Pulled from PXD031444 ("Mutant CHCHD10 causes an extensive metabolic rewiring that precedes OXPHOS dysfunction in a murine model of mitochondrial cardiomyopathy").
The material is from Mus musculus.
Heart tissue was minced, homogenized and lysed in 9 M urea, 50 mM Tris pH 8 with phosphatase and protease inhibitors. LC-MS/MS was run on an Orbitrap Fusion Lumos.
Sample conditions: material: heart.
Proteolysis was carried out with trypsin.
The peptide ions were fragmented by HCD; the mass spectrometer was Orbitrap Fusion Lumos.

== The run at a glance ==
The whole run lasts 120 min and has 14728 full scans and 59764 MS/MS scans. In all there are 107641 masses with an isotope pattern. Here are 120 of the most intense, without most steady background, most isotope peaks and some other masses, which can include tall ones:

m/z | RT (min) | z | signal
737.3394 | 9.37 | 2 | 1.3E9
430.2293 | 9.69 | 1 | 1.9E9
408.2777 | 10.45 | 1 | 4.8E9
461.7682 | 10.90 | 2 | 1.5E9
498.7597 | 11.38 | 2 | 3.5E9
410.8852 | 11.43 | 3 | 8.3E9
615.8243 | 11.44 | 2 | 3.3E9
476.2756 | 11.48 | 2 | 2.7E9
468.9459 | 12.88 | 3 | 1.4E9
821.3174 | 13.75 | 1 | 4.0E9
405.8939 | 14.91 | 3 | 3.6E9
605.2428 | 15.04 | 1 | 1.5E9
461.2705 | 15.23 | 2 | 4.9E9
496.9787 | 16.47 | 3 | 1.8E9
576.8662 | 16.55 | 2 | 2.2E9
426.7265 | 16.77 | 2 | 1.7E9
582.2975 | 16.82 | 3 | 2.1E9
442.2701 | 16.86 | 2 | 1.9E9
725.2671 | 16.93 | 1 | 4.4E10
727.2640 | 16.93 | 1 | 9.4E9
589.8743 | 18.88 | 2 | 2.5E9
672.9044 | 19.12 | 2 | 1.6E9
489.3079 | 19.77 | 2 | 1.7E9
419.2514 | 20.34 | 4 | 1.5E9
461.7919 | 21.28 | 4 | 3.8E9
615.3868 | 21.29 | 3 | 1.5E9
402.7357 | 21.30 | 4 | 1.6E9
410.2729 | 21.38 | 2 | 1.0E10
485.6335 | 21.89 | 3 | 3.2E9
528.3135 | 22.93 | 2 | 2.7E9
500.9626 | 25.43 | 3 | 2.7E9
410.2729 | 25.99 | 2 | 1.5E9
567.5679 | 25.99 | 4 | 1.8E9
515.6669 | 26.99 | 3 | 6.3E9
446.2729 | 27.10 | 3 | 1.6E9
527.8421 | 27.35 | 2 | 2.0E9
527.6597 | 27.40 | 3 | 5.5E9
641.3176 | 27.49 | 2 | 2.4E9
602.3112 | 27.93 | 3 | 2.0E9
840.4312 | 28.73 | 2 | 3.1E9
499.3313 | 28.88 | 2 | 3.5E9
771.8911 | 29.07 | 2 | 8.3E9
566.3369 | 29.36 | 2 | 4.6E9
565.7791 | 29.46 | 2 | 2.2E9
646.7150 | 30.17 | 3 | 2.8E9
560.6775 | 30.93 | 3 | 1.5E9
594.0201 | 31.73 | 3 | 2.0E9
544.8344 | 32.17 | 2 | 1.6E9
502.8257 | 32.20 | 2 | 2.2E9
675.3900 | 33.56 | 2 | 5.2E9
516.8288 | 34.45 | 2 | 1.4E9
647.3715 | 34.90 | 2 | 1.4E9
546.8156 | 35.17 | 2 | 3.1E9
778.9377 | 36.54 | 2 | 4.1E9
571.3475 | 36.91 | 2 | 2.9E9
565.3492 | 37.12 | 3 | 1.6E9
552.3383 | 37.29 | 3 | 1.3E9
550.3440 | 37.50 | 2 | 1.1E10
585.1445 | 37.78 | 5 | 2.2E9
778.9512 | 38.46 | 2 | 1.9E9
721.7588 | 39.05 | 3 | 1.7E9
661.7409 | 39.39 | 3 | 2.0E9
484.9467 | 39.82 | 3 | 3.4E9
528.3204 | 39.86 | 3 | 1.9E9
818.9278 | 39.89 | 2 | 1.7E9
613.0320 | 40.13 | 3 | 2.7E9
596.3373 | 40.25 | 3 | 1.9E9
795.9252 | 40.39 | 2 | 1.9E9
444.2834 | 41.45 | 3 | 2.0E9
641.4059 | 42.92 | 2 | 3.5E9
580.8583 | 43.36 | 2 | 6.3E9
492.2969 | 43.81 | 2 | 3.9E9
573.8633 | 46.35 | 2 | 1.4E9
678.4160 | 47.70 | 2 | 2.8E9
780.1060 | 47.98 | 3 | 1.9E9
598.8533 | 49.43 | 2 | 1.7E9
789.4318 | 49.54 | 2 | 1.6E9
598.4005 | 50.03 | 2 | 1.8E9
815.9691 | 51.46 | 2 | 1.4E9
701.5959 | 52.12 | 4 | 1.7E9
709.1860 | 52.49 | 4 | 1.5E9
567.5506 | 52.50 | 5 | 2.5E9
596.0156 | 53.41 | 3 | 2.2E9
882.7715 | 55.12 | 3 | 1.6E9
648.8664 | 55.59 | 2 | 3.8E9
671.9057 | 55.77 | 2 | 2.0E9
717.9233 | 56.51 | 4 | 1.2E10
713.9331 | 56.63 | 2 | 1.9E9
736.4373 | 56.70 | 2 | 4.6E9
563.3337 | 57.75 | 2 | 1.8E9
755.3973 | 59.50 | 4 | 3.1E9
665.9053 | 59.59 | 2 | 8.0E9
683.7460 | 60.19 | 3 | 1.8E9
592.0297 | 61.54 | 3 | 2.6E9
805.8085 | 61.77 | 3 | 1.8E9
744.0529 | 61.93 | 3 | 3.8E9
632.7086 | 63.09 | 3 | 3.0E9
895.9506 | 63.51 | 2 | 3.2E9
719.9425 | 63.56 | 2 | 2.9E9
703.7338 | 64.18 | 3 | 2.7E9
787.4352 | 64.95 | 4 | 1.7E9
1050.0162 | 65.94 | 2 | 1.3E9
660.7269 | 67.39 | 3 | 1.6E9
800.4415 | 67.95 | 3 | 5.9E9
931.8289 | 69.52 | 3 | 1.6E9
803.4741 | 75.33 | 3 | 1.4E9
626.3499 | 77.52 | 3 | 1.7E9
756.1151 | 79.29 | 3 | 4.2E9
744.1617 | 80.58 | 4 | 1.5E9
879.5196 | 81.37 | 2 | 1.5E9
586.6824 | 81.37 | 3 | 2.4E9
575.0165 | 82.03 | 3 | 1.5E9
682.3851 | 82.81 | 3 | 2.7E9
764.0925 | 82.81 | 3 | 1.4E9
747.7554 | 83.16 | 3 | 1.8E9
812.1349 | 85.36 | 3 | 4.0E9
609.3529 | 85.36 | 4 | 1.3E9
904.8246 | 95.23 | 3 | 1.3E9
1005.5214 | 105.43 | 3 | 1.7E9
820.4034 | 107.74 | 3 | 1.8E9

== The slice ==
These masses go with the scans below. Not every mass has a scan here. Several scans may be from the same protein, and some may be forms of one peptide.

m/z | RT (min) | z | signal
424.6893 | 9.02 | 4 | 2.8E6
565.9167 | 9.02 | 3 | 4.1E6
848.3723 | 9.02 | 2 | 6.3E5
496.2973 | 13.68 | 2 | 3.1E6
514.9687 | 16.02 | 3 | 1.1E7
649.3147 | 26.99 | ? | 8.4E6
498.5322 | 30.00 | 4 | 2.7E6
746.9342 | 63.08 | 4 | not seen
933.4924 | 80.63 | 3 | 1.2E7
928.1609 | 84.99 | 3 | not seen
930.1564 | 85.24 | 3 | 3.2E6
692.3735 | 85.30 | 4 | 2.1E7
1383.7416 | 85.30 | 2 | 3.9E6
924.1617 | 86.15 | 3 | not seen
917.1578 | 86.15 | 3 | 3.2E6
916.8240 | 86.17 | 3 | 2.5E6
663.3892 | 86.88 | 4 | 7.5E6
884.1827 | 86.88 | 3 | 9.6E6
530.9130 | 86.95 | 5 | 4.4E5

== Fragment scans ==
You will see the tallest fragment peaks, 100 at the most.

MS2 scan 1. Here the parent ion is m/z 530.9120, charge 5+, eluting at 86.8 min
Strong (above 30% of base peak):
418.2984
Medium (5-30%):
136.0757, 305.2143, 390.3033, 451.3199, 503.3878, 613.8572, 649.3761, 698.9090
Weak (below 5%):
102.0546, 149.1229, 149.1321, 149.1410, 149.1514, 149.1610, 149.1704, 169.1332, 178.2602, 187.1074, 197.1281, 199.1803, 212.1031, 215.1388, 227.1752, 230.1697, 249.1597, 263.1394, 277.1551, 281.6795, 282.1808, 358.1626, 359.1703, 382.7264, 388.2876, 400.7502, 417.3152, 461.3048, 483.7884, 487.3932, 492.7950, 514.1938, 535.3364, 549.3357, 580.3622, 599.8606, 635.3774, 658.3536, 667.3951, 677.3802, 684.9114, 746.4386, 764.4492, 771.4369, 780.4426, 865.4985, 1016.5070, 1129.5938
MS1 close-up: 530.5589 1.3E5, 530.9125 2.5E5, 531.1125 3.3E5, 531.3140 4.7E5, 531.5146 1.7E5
Peak assignments: 649.3761 b9²⁺, 613.8572 b8²⁺, 451.3199 y1, 698.9090 b10²⁺, 305.2143 cleaved tag, 136.0757 imm Y, 667.3951 y3, 549.3357 b7²⁺, 764.4492 y4, 492.7950 b6²⁺, 580.3622 y2, 780.4426 b11²⁺, 382.7264 y4²⁺, 102.0546 imm E, 746.4386 y4-H2O, 483.7884 b6-H2O²⁺, 865.4985 y5, 771.4369 b11-H2O²⁺, 400.7502 b4²⁺, 281.6795 y2-H2O²⁺
Likeliest peptide: [+304.2071]-REPLPSLEAVYLITPSEK[+304.2071], very strong

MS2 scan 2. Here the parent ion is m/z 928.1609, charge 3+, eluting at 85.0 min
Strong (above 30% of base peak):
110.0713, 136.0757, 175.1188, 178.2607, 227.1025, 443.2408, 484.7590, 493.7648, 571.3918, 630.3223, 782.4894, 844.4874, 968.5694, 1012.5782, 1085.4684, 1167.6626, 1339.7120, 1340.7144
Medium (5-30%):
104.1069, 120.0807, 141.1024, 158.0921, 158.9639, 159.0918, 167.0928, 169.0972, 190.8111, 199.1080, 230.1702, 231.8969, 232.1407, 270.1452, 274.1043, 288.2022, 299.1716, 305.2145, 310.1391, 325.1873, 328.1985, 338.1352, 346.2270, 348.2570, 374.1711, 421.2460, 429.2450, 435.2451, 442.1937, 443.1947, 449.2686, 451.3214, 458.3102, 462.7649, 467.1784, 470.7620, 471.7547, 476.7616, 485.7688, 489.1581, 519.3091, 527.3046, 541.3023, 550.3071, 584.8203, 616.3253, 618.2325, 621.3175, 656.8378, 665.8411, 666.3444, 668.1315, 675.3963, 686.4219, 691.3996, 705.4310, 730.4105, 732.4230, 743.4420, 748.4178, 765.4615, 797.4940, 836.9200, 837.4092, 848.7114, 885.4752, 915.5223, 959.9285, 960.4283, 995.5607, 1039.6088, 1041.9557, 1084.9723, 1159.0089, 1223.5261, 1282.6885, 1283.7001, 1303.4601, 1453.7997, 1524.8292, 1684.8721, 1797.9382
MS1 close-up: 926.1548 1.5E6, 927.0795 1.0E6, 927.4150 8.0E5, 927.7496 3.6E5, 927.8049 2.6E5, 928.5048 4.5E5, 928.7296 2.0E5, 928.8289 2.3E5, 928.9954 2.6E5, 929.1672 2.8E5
Peak assignments: 484.7590 b6-H2O²⁺, 782.4894 y7, 1167.6626 y11, 493.7648 b6²⁺, 175.1188 y1, 630.3223 b8²⁺, 1340.7144 y13 13C, 1339.7120 y13, 110.0713 imm H, 443.2408 b5²⁺, 968.5694 y8, 1039.6088 y9, 666.3444 b9²⁺ 13C, 541.3023 b7-H2O²⁺, 458.3102 y4, 621.3175 b8-H2O²⁺, 732.4230 b4, 885.4752 b5, 656.8378 b9-H2O²⁺, 665.8411 b9²⁺, 305.2145 cleaved tag, 836.9200 b13²⁺, 299.1716 internal-QGL, 550.3071 b7²⁺, 1283.7001 y12 13C, 158.0921 y1-NH3, 159.0918 imm W, 765.4615 y7-NH3, 1282.6885 y12, 675.3963 b3, 288.2022 y2, 325.1873 internal-PVQ
Likeliest peptide: [+304.2071]-QIEGH[+15.9949]TIC[+57.0215]ALGDGAAWPVQGLIR, very weak

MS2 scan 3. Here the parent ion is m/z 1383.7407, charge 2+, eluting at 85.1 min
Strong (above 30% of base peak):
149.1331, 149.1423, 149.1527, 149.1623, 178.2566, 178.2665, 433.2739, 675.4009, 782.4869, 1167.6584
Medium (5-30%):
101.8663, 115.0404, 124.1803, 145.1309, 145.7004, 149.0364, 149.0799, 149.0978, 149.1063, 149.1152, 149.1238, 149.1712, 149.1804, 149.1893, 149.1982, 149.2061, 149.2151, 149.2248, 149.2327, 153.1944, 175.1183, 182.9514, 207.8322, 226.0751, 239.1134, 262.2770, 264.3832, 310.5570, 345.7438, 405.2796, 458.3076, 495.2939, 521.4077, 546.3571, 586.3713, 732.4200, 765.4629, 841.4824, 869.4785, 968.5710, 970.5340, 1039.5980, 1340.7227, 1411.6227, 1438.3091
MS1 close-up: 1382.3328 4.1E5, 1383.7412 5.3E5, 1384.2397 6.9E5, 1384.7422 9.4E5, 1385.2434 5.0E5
Peak assignments: 1167.6584 y11, 433.2739 b1, 782.4869 y7, 675.4009 b3, 732.4200 b4, 546.3571 b2, 841.4824 a5, 458.3076 y4, 765.4629 y7-NH3, 869.4785 b5, 405.2796 a1, 970.5340 b6, 968.5710 y8, 1039.5980 y9, 586.3713 y5, 495.2939 internal-PVQGL, 175.1183 y1
Likeliest peptide: [+304.2071]-QIEGHTIC[+57.0215]ALGDGAAWPVQGLIR, very strong

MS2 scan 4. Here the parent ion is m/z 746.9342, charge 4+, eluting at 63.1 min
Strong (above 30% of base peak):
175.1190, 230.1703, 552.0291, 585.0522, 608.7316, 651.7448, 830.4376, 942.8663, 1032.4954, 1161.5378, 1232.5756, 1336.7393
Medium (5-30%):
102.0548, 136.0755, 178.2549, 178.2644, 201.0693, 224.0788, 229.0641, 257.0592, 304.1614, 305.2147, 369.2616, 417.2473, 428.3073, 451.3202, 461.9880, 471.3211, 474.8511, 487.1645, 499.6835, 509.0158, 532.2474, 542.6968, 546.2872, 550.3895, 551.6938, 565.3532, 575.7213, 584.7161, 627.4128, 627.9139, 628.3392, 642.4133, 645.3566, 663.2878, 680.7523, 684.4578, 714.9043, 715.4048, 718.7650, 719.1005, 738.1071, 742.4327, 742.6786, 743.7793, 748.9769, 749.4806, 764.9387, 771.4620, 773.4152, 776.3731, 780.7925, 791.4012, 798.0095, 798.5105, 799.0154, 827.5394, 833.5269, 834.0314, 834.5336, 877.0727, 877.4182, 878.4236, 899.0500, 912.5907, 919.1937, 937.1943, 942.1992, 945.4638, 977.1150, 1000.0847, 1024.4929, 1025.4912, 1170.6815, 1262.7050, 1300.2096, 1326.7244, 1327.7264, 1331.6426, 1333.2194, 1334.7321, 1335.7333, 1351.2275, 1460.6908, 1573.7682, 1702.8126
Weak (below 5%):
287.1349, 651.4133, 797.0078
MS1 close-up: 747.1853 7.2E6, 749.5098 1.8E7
Peak assignments: 830.4376 y7, 552.0291 b6³⁺, 1232.5756 y11, 585.0522 b7³⁺, 1032.4954 y9, 175.1190 y1, 1161.5378 y10, 608.7316 b8³⁺, 651.7448 b9³⁺, 417.2473 y3, 945.4638 y8, 780.7925 b13³⁺, 471.3211 b4³⁺, 645.3566 y5, 719.1005 b11³⁺, 546.2872 y4, 1331.6426 y12, 827.5394 b6²⁺, 742.4327 precursor-H2O⁴⁺, 742.6786 precursor-NH3⁴⁺, 509.0158 b5³⁺, 1573.7682 y14, 680.7523 b10³⁺, 912.5907 b8²⁺, 305.2147 cleaved tag, 1460.6908 y13, 773.4152 y6, 877.0727 b7²⁺, 428.3073 b3³⁺, 1702.8126 y15, 977.1150 b9²⁺, 369.2616 b1²⁺, 738.1071 b12³⁺, 102.0548 imm E, 1170.6815 b13²⁺, 304.1614 y2, 287.1349 y2-NH3
Likeliest peptide: [+304.2071]-K[+304.2071]LK[+304.2071]ELEVAESDGQVELER, very strong

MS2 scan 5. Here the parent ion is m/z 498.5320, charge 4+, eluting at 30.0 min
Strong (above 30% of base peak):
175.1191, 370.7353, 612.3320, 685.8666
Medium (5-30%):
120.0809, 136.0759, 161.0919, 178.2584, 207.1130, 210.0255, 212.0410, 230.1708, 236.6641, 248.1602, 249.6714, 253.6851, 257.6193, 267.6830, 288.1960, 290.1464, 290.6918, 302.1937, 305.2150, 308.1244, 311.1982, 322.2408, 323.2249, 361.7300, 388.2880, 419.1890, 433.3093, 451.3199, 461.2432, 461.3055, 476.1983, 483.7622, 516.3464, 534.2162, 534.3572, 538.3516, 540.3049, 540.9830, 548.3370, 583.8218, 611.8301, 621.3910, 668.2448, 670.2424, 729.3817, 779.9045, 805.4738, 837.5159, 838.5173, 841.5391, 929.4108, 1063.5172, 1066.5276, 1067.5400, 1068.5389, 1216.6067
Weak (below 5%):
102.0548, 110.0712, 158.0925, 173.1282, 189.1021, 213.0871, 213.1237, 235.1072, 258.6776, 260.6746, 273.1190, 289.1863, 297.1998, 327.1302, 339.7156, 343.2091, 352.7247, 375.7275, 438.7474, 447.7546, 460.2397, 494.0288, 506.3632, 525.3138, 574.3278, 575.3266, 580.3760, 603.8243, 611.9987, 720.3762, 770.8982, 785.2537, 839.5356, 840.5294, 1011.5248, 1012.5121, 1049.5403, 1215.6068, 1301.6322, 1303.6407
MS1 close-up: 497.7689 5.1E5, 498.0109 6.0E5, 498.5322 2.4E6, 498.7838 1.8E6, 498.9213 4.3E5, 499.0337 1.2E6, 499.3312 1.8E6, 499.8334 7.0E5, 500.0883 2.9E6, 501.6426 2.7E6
Peak assignments: 612.3320 y8²⁺, 175.1191 y1, 685.8666 y9²⁺, 729.3817 y10²⁺, 120.0809 imm F, 419.1890 y3, 290.1464 y2, 305.2150 cleaved tag, 483.7622 y5²⁺, 779.9045 y11²⁺, 583.8218 y7²⁺, 207.1130 internal-SF-CO, 534.2162 y4, 540.3049 y6²⁺, 267.6830 b2²⁺, 302.1937 b3-H2O²⁺, 534.3572 b2, 516.3464 b2-H2O, 621.3910 b3, 311.1982 b3²⁺, 548.3370 internal-K[+304.2071]D, 235.1072 internal-SF, 720.3762 y10-H2O²⁺, 258.6776 b2-H2O²⁺, 770.8982 y11-H2O²⁺, 158.0925 y1-NH3, 447.7546 b6-H2O²⁺, 603.8243 y8-NH3²⁺, 506.3632 a2, 375.7275 b4-H2O²⁺, 273.1190 y2-NH3, 494.0288 precursor-H2O⁴⁺, 102.0548 imm E
Likeliest peptide: K[+304.2071]TSFGSLK[+304.2071]DEDR, strong / [+304.2071]-KTSFGSLK[+304.2071]DEDR, very weak
The site of the modification is ambiguous.

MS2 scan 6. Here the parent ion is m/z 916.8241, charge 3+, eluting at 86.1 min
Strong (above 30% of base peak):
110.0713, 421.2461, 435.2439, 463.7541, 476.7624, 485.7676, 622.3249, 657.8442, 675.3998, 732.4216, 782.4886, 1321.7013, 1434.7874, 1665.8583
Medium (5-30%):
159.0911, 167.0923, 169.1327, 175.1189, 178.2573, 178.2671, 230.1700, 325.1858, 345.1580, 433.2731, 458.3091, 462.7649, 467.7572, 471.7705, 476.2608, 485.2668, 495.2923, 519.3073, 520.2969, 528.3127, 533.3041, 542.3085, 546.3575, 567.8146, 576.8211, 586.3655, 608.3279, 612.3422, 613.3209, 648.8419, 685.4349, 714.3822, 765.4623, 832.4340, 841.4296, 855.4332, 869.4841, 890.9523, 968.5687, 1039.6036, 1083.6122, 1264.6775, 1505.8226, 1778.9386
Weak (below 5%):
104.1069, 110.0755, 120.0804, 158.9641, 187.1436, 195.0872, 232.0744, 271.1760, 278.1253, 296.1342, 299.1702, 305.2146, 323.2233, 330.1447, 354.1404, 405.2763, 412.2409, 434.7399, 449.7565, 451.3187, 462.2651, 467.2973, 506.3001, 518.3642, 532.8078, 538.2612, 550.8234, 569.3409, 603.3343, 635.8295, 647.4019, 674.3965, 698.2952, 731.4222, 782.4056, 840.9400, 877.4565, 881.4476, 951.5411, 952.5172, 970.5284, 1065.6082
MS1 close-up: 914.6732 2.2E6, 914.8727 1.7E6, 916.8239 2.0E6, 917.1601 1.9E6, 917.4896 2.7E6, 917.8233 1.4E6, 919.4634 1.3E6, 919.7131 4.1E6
Compared with scan 3, this peptide measures about 18.02 Da lighter. Shared peaks include scan 3's b5, b6, y1, y4, y5, y7, y8 and y9.
Peak assignments: 476.7624 b6-H2O²⁺, 782.4886 y7, 485.7676 b6²⁺, 1321.7013 y13, 732.4216 b4, 435.2439 b5²⁺, 1665.8583 y16, 110.0713 imm H, 622.3249 b8²⁺, 675.3998 b3, 1434.7874 y14, 657.8442 b9²⁺, 968.5687 y8, 1505.8226 y15, 533.3041 b7-H2O²⁺, 433.2731 b1, 546.3575 b2, 1039.6036 y9, 855.4332 b14²⁺, 175.1189 y1, 869.4841 b5, 542.3085 b7²⁺, 1778.9386 y17, 1264.6775 y12, 458.3091 y4, 714.3822 b10²⁺, 586.3655 y5, 613.3209 b8-H2O²⁺, 765.4623 y7-NH3, 495.2923 internal-PVQGL, 890.9523 b15²⁺, 159.0911 imm W, 685.4349 y6, 167.0923 internal-GH-CO, 648.8419 b9-H2O²⁺, 325.1858 internal-PVQ, 1083.6122 b7, 345.1580 internal-IC[+57.0215]A, 296.1342 internal-GHT, 569.3409 y5-NH3, 1065.6082 b7-H2O, 951.5411 y8-NH3, 305.2146 cleaved tag, 518.3642 a2, 970.5284 b6, 299.1702 internal-QGL, 195.0872 internal-GH, 271.1760 y2-NH3, 782.4056 b12-H2O²⁺, 952.5172 b6-H2O, 278.1253 internal-GHT-H2O, 232.0744 internal-C[+57.0215]A, 405.2763 a1, 647.4019 a3
Likeliest peptide: [+304.2071]-QIEGHTIC[+57.0215]ALGD[-18.0106]GAAWPVQGLIR, strong

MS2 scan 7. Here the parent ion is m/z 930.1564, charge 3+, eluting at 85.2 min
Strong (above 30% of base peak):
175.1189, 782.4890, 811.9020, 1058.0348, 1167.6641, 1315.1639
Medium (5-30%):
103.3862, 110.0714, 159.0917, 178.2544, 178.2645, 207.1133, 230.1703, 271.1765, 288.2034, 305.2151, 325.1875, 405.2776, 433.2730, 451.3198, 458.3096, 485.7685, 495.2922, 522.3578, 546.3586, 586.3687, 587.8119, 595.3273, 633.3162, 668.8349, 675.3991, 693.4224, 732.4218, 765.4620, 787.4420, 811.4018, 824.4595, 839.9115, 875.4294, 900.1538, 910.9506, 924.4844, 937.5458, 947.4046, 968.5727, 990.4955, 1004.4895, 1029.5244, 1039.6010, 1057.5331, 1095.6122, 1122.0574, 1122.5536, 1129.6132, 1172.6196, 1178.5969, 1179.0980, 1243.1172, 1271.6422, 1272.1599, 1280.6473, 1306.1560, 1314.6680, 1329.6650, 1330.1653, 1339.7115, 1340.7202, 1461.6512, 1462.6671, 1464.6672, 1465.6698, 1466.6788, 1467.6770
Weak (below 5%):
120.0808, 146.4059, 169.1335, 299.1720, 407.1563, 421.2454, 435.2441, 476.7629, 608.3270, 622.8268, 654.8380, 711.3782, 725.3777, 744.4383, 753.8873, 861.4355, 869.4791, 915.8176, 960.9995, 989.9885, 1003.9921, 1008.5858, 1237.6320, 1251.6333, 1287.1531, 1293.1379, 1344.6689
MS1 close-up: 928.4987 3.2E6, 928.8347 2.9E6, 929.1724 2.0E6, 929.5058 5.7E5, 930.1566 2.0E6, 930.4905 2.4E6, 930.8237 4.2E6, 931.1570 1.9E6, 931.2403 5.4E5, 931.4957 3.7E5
Peak assignments: none
Likeliest peptide: no reliable match

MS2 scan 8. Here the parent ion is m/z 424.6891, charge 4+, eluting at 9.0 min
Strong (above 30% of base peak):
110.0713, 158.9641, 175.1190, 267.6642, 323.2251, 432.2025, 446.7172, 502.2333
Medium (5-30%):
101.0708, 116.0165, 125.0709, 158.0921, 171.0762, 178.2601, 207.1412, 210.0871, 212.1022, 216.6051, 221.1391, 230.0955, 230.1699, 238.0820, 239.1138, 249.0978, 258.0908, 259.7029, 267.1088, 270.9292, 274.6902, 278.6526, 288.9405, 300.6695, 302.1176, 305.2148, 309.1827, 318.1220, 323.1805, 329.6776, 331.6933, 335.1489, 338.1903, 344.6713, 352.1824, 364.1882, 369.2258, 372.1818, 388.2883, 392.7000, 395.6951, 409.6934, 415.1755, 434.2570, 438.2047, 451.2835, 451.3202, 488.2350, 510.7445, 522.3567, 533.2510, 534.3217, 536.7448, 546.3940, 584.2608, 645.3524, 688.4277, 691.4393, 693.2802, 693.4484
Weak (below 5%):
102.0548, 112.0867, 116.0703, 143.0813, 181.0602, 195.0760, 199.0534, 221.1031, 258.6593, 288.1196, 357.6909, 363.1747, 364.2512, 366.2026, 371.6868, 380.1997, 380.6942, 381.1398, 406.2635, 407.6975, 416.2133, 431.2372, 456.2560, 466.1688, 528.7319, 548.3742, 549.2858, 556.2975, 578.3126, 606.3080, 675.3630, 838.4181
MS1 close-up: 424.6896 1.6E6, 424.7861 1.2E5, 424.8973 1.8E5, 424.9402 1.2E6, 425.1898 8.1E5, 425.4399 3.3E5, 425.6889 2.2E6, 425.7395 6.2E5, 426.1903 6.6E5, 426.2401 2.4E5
Peak assignments: 432.2025 y3, 110.0713 imm H, 175.1190 y1, 502.2333 b6²⁺, 438.2047 b5²⁺, 318.1220 y2-NH3, 305.2148 cleaved tag, 335.1489 y2, 216.6051 y3²⁺, 415.1755 y3-NH3, 329.6776 b3²⁺, 409.6934 b4²⁺, 533.2510 y4, 693.2802 y5, 158.0921 y1-NH3, 101.0708 imm Q, 112.0867 imm R-NH3, 102.0548 imm E
Likeliest peptide: [+304.2071]-HESC[+57.0215]GQC[+57.0215]TPC[+57.0215]R, very strong

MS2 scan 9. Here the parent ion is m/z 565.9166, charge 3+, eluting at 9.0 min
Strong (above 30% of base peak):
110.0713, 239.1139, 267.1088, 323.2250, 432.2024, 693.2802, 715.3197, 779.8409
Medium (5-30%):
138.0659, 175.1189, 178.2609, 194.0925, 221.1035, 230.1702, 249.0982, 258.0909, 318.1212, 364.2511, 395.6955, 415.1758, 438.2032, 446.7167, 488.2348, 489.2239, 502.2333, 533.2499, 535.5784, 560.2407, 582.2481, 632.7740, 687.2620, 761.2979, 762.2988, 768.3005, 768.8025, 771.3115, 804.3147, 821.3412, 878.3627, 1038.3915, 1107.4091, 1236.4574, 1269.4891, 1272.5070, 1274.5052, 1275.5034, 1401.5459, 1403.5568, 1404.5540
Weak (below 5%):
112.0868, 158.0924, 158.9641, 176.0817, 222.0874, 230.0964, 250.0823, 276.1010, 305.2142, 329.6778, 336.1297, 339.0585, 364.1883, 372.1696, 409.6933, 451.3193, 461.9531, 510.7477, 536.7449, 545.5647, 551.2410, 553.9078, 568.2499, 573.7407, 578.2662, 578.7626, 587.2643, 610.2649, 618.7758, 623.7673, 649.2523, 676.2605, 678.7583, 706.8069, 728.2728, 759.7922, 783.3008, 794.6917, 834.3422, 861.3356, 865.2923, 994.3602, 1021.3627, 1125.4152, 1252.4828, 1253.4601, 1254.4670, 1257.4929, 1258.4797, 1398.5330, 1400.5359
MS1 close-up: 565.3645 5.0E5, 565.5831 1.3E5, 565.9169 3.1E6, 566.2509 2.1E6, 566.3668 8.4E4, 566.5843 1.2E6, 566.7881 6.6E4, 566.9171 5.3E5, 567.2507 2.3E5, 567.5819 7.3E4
Same neutral mass as scan 8, in a different charge state and at about the same time. Recurring here: that scan's b3²⁺, b4²⁺, b5²⁺, b6²⁺, y1, y3, y4 and y5.
Peak assignments: 110.0713 imm H, 432.2024 y3, 693.2802 y5, 415.1758 y3-NH3, 878.3627 y7, 502.2333 b6²⁺, 1038.3915 y8, 533.2499 y4, 175.1189 y1, 1236.4574 y10-H2O, 560.2407 precursor-NH3³⁺, 318.1212 y2-NH3, 438.2032 b5²⁺, 821.3412 y6, 1107.4091 y9-H2O, 582.2481 b7²⁺, 632.7740 b8²⁺, 804.3147 y6-NH3, 258.0909 internal-PC[+57.0215], 158.0924 y1-NH3, 623.7673 b8-H2O²⁺, 409.6933 b4²⁺, 112.0868 imm R-NH3, 1254.4670 y10, 329.6778 b3²⁺, 1125.4152 y9, 1021.3627 y8-NH3, 676.2605 y5-NH3, 230.0964 internal-PC[+57.0215]-CO, 573.7407 b7-NH3²⁺, 861.3356 y7-NH3, 305.2142 cleaved tag
Likeliest peptide: [+304.2071]-HESC[+57.0215]GQC[+57.0215]TPC[+57.0215]R, very strong

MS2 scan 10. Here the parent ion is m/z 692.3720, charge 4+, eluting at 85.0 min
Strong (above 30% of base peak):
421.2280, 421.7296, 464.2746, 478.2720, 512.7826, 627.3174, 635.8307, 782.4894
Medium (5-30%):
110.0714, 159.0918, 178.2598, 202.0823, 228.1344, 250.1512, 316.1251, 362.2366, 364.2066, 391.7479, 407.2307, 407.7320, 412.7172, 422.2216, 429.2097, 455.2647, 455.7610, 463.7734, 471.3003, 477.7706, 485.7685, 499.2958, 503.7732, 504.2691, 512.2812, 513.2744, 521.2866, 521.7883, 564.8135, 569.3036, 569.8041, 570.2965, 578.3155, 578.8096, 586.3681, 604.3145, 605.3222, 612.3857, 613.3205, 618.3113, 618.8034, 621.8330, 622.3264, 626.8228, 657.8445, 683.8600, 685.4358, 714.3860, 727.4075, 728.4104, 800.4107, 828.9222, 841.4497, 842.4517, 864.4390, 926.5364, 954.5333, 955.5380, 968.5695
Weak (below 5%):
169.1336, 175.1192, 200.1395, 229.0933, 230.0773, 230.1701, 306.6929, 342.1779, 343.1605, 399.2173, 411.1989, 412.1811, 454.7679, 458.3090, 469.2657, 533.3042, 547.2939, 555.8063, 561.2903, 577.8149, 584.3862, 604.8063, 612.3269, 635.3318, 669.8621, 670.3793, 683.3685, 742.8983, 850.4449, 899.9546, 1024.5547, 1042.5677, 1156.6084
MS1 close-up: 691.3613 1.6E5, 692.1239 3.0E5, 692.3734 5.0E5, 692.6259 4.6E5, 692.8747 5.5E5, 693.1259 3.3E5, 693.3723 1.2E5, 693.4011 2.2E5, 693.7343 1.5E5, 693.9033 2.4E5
The same neutral mass as scan 3, at another charge and at about the same time. Shared peaks include that scan's y1, y4, y5, y7 and y8.
Peak assignments: 782.4894 y7, 159.0918 imm W, 613.3205 b8-H2O²⁺, 657.8445 b9²⁺, 828.9222 b13²⁺, 622.3264 b8²⁺, 864.4390 b14²⁺, 800.4107 b12²⁺, 586.3681 y5, 714.3860 b10²⁺, 968.5695 y8, 110.0714 imm H, 485.7685 b6²⁺, 685.4358 y6, 391.7479 y7²⁺, 899.9546 b15²⁺, 458.3090 y4, 742.8983 b11²⁺, 175.1192 y1, 533.3042 b7-H2O²⁺
Likeliest peptide: [+304.2071]-QIEGHTIC[+57.0215]ALGDGAAWPVQGLIR, very strong

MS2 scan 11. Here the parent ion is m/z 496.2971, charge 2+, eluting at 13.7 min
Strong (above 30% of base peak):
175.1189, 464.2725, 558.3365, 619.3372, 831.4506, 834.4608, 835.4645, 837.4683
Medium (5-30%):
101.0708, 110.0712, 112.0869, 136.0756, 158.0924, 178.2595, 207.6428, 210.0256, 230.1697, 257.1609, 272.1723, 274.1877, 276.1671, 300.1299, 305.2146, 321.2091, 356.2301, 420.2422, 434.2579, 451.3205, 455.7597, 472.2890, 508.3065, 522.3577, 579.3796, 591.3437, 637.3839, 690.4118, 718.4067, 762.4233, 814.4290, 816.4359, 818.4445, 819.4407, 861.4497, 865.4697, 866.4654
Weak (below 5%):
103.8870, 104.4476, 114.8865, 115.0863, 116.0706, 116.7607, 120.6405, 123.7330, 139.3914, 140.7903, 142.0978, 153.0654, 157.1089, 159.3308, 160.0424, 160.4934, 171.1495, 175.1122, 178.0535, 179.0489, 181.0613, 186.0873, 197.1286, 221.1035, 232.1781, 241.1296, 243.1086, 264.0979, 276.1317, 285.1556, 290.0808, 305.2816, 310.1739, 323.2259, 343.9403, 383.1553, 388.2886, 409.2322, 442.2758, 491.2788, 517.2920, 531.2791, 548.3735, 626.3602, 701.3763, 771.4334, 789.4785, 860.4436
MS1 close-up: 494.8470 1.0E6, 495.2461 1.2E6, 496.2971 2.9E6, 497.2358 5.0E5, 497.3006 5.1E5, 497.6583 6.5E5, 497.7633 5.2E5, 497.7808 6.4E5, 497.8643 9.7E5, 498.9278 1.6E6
Peak assignments: none
Likeliest peptide: not identified

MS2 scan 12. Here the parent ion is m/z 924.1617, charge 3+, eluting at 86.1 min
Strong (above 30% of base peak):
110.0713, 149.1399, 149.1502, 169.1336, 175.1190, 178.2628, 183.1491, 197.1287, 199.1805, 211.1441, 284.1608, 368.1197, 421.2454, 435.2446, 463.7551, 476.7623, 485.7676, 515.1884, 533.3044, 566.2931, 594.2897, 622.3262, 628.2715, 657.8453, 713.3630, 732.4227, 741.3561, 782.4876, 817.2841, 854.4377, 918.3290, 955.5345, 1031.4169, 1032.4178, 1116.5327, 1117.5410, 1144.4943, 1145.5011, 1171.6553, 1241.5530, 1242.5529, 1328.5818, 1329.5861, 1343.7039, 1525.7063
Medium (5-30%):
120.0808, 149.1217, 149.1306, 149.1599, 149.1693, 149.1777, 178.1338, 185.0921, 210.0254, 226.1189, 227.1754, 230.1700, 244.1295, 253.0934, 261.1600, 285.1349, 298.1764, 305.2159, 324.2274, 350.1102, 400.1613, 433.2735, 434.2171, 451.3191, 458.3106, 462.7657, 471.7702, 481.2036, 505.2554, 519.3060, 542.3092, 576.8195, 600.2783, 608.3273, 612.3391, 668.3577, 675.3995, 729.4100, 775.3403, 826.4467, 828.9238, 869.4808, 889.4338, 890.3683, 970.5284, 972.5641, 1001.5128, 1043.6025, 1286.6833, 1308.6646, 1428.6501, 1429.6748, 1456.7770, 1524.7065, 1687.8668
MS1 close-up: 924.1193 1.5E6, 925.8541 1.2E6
Against scan 3, the neutral mass is about 4.00 Da heavier. Recurring here: scan 3's b1, b3, b4, b5, b6, y1, y4 and y7. Moved by the same mass: scan 3's y8 to 972.5641, y9 to 1043.6025, y11 to 1171.6553.
Peak assignments: 476.7623 b6-H2O²⁺, 485.7676 b6²⁺, 1171.6553 y11, 782.4876 y7, 1343.7039 y13, 732.4227 b4, 110.0713 imm H, 175.1190 y1, 435.2446 b5²⁺, 622.3262 b8²⁺, 533.3044 b7-H2O²⁺, 657.8453 b9²⁺, 955.5345 y8-NH3, 675.3995 b3, 1043.6025 y9, 1687.8668 y16, 1286.6833 y12, 433.2735 b1, 972.5641 y8, 869.4808 b5, 542.3092 b7²⁺, 828.9238 b13²⁺, 970.5284 b6, 458.3106 y4, 305.2159 cleaved tag
Likeliest peptide: [+304.2071]-QIEGHTIC[+57.0215]ALGDGAAW[+3.9949]PVQGLIR, strong

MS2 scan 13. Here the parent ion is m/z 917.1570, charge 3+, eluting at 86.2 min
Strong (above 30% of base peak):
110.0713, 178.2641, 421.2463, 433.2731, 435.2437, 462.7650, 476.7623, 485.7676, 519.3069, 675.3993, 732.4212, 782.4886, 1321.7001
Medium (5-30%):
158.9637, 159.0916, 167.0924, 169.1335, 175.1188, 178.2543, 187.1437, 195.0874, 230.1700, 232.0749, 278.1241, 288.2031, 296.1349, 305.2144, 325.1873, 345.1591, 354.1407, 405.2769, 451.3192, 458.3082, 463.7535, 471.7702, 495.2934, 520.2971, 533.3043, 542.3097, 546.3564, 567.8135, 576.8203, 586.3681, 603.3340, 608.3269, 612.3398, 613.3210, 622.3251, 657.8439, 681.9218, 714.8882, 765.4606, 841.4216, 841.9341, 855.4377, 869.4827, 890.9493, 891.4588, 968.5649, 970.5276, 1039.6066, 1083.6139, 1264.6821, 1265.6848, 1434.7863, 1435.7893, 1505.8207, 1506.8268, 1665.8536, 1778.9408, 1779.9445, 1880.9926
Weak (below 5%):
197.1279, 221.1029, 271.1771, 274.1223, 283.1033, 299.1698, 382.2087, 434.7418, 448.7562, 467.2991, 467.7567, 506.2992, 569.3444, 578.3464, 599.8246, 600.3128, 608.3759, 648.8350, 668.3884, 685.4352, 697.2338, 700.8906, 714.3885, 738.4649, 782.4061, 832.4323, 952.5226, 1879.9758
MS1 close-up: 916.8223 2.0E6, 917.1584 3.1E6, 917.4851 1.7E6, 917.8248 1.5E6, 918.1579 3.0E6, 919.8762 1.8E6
Peak assignments: none
Likeliest peptide: unidentified

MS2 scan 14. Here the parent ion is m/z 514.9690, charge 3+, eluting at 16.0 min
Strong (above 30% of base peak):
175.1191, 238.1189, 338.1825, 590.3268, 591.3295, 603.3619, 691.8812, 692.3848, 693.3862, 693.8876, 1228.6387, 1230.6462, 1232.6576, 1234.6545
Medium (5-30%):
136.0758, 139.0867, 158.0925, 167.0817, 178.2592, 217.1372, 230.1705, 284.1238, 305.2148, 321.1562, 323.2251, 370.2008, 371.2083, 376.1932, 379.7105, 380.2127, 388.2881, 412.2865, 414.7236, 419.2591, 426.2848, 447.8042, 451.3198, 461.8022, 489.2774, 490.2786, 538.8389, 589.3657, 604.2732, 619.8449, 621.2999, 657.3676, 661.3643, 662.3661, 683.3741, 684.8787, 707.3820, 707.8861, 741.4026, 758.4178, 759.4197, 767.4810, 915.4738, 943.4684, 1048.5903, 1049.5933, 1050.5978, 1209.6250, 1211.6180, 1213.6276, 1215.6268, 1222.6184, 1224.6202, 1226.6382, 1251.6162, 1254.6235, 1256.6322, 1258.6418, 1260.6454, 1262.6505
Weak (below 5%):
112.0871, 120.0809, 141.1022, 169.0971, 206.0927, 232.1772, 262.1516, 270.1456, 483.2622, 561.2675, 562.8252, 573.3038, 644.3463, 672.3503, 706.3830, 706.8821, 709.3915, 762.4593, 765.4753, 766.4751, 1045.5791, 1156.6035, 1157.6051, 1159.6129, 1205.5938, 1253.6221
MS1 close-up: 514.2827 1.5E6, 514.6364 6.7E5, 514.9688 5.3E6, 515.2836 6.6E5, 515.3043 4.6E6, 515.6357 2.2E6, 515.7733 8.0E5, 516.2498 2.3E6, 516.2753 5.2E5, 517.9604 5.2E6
Peak assignments: 338.1825 y2, 603.3619 b6²⁺, 175.1191 y1, 461.8022 b3²⁺, 621.2999 y5, 305.2148 cleaved tag, 426.2848 b2²⁺, 321.1562 y2-NH3, 136.0758 imm Y, 158.0925 y1-NH3, 538.8389 b5²⁺, 604.2732 y5-NH3, 284.1238 internal-PGE, 419.2591 b1, 112.0871 imm R-NH3, 562.8252 y7²⁺
Likeliest peptide: [+304.2071]-NK[+304.2071]APGEYR, very strong

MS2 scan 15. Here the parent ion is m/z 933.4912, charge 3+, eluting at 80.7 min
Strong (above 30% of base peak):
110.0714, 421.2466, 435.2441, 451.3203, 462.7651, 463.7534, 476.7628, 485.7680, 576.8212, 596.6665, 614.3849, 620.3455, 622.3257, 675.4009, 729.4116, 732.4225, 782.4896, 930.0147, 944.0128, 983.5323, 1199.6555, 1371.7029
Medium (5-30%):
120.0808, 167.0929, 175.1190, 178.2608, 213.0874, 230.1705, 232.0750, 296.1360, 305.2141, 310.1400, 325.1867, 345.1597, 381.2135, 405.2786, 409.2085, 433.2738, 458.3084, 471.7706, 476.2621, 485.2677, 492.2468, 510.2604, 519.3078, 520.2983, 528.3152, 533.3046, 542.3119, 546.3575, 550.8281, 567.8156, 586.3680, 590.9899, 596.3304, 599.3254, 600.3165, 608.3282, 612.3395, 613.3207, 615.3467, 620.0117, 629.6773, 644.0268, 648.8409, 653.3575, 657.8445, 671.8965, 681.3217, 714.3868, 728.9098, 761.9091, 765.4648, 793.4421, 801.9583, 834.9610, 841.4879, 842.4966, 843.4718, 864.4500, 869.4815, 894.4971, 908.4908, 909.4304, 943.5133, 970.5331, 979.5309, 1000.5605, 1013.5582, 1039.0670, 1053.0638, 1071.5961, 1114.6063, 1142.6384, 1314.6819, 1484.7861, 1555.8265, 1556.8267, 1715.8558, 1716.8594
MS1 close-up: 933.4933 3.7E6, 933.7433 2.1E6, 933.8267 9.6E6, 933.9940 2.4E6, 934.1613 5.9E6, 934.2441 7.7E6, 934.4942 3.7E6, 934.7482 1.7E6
Compared with scan 3, the neutral mass is about 31.98 Da heavier. The peaks in common include that scan's b3, b4, b5, b6, y1, y4, y5 and y7. Shifted by that mass: scan 3's y8 to 1000.5605, y9 to 1071.5961, y11 to 1199.6555.
Peak assignments: 476.7628 b6-H2O²⁺, 485.7680 b6²⁺, 435.2441 b5²⁺, 732.4225 b4, 1199.6555 y11, 983.5323 y8-NH3, 782.4896 y7, 1371.7029 y13, 622.3257 b8²⁺, 675.4009 b3, 110.0714 imm H, 533.3046 b7-H2O²⁺, 657.8445 b9²⁺, 1071.5961 y9, 433.2738 b1, 175.1190 y1, 546.3575 b2, 869.4815 b5, 1484.7861 b11, 542.3119 b7²⁺, 1314.6819 b9, 613.3207 b8-H2O²⁺, 1000.5605 y8, 1716.8594 y16 13C, 458.3084 y4, 586.3680 y5, 970.5331 b6, 1715.8558 y16, 1556.8267 y15 13C, 1555.8265 y15, 841.4879 a5, 305.2141 cleaved tag, 1142.6384 y10, 345.1597 internal-IC[+57.0215]A, 765.4648 y7-NH3, 714.3868 b10²⁺, 232.0750 internal-C[+57.0215]A, 296.1360 internal-GHT, 405.2786 a1, 325.1867 internal-PVQ, 648.8409 b9-H2O²⁺
Likeliest peptide: [+304.2071]-QIEGHTIC[+57.0215]ALGDGAAW[+31.9898]PVQGLIR, strong

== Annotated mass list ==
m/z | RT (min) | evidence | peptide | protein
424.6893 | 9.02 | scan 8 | [+304.2071]-HESC[+57.0215]GQC[+57.0215]TPC[+57.0215]R | Ndufv1
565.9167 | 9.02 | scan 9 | [+304.2071]-HESC[+57.0215]GQC[+57.0215]TPC[+57.0215]R | Ndufv1
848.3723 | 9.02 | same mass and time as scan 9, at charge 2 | [+304.2071]-HESC[+57.0215]GQC[+57.0215]TPC[+57.0215]R | Ndufv1
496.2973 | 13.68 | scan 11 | unlabelled | -
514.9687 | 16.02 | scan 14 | [+304.2071]-NK[+304.2071]APGEYR | Stxbp1
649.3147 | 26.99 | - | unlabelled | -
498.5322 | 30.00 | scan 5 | K[+304.2071]TSFGSLK[+304.2071]DEDR (site uncertain) | Ndufv1
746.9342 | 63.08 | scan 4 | [+304.2071]-K[+304.2071]LK[+304.2071]ELEVAESDGQVELER | Cdc37
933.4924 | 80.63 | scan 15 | [+304.2071]-QIEGHTIC[+57.0215]ALGDGAAW[+31.9898]PVQGLIR | Ndufv1
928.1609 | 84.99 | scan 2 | [+304.2071]-QIEGH[+15.9949]TIC[+57.0215]ALGDGAAWPVQGLIR (only a guess) | Ndufv1, if the peptide is right
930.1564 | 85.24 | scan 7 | unlabelled | -
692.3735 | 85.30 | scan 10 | [+304.2071]-QIEGHTIC[+57.0215]ALGDGAAWPVQGLIR | Ndufv1
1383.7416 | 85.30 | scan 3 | [+304.2071]-QIEGHTIC[+57.0215]ALGDGAAWPVQGLIR | Ndufv1
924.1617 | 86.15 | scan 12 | [+304.2071]-QIEGHTIC[+57.0215]ALGDGAAW[+3.9949]PVQGLIR | Ndufv1
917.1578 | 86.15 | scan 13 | unlabelled | -
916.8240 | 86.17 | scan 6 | [+304.2071]-QIEGHTIC[+57.0215]ALGD[-18.0106]GAAWPVQGLIR | Ndufv1
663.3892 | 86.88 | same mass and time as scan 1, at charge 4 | [+304.2071]-REPLPSLEAVYLITPSEK[+304.2071] | Stxbp1
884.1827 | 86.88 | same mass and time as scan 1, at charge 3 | [+304.2071]-REPLPSLEAVYLITPSEK[+304.2071] | Stxbp1
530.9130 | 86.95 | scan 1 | [+304.2071]-REPLPSLEAVYLITPSEK[+304.2071] | Stxbp1

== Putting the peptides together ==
- Scans 1 and 14: 2 peptides of Syntaxin-binding protein 1 (Stxbp1, O08599). These scans cover residues 65-82 and 525-532 of its 594 residues.
- Scans 3, 5, 6, 8, 9, 10, 12 and 15: 3 peptides of NADH dehydrogenase [ubiquinone] flavoprotein 1, mitochondrial (Ndufv1, Q91YT0). These scans cover residues 29-40, 376-386 and 418-440 of its 464 residues. Scan 2 may belong here too.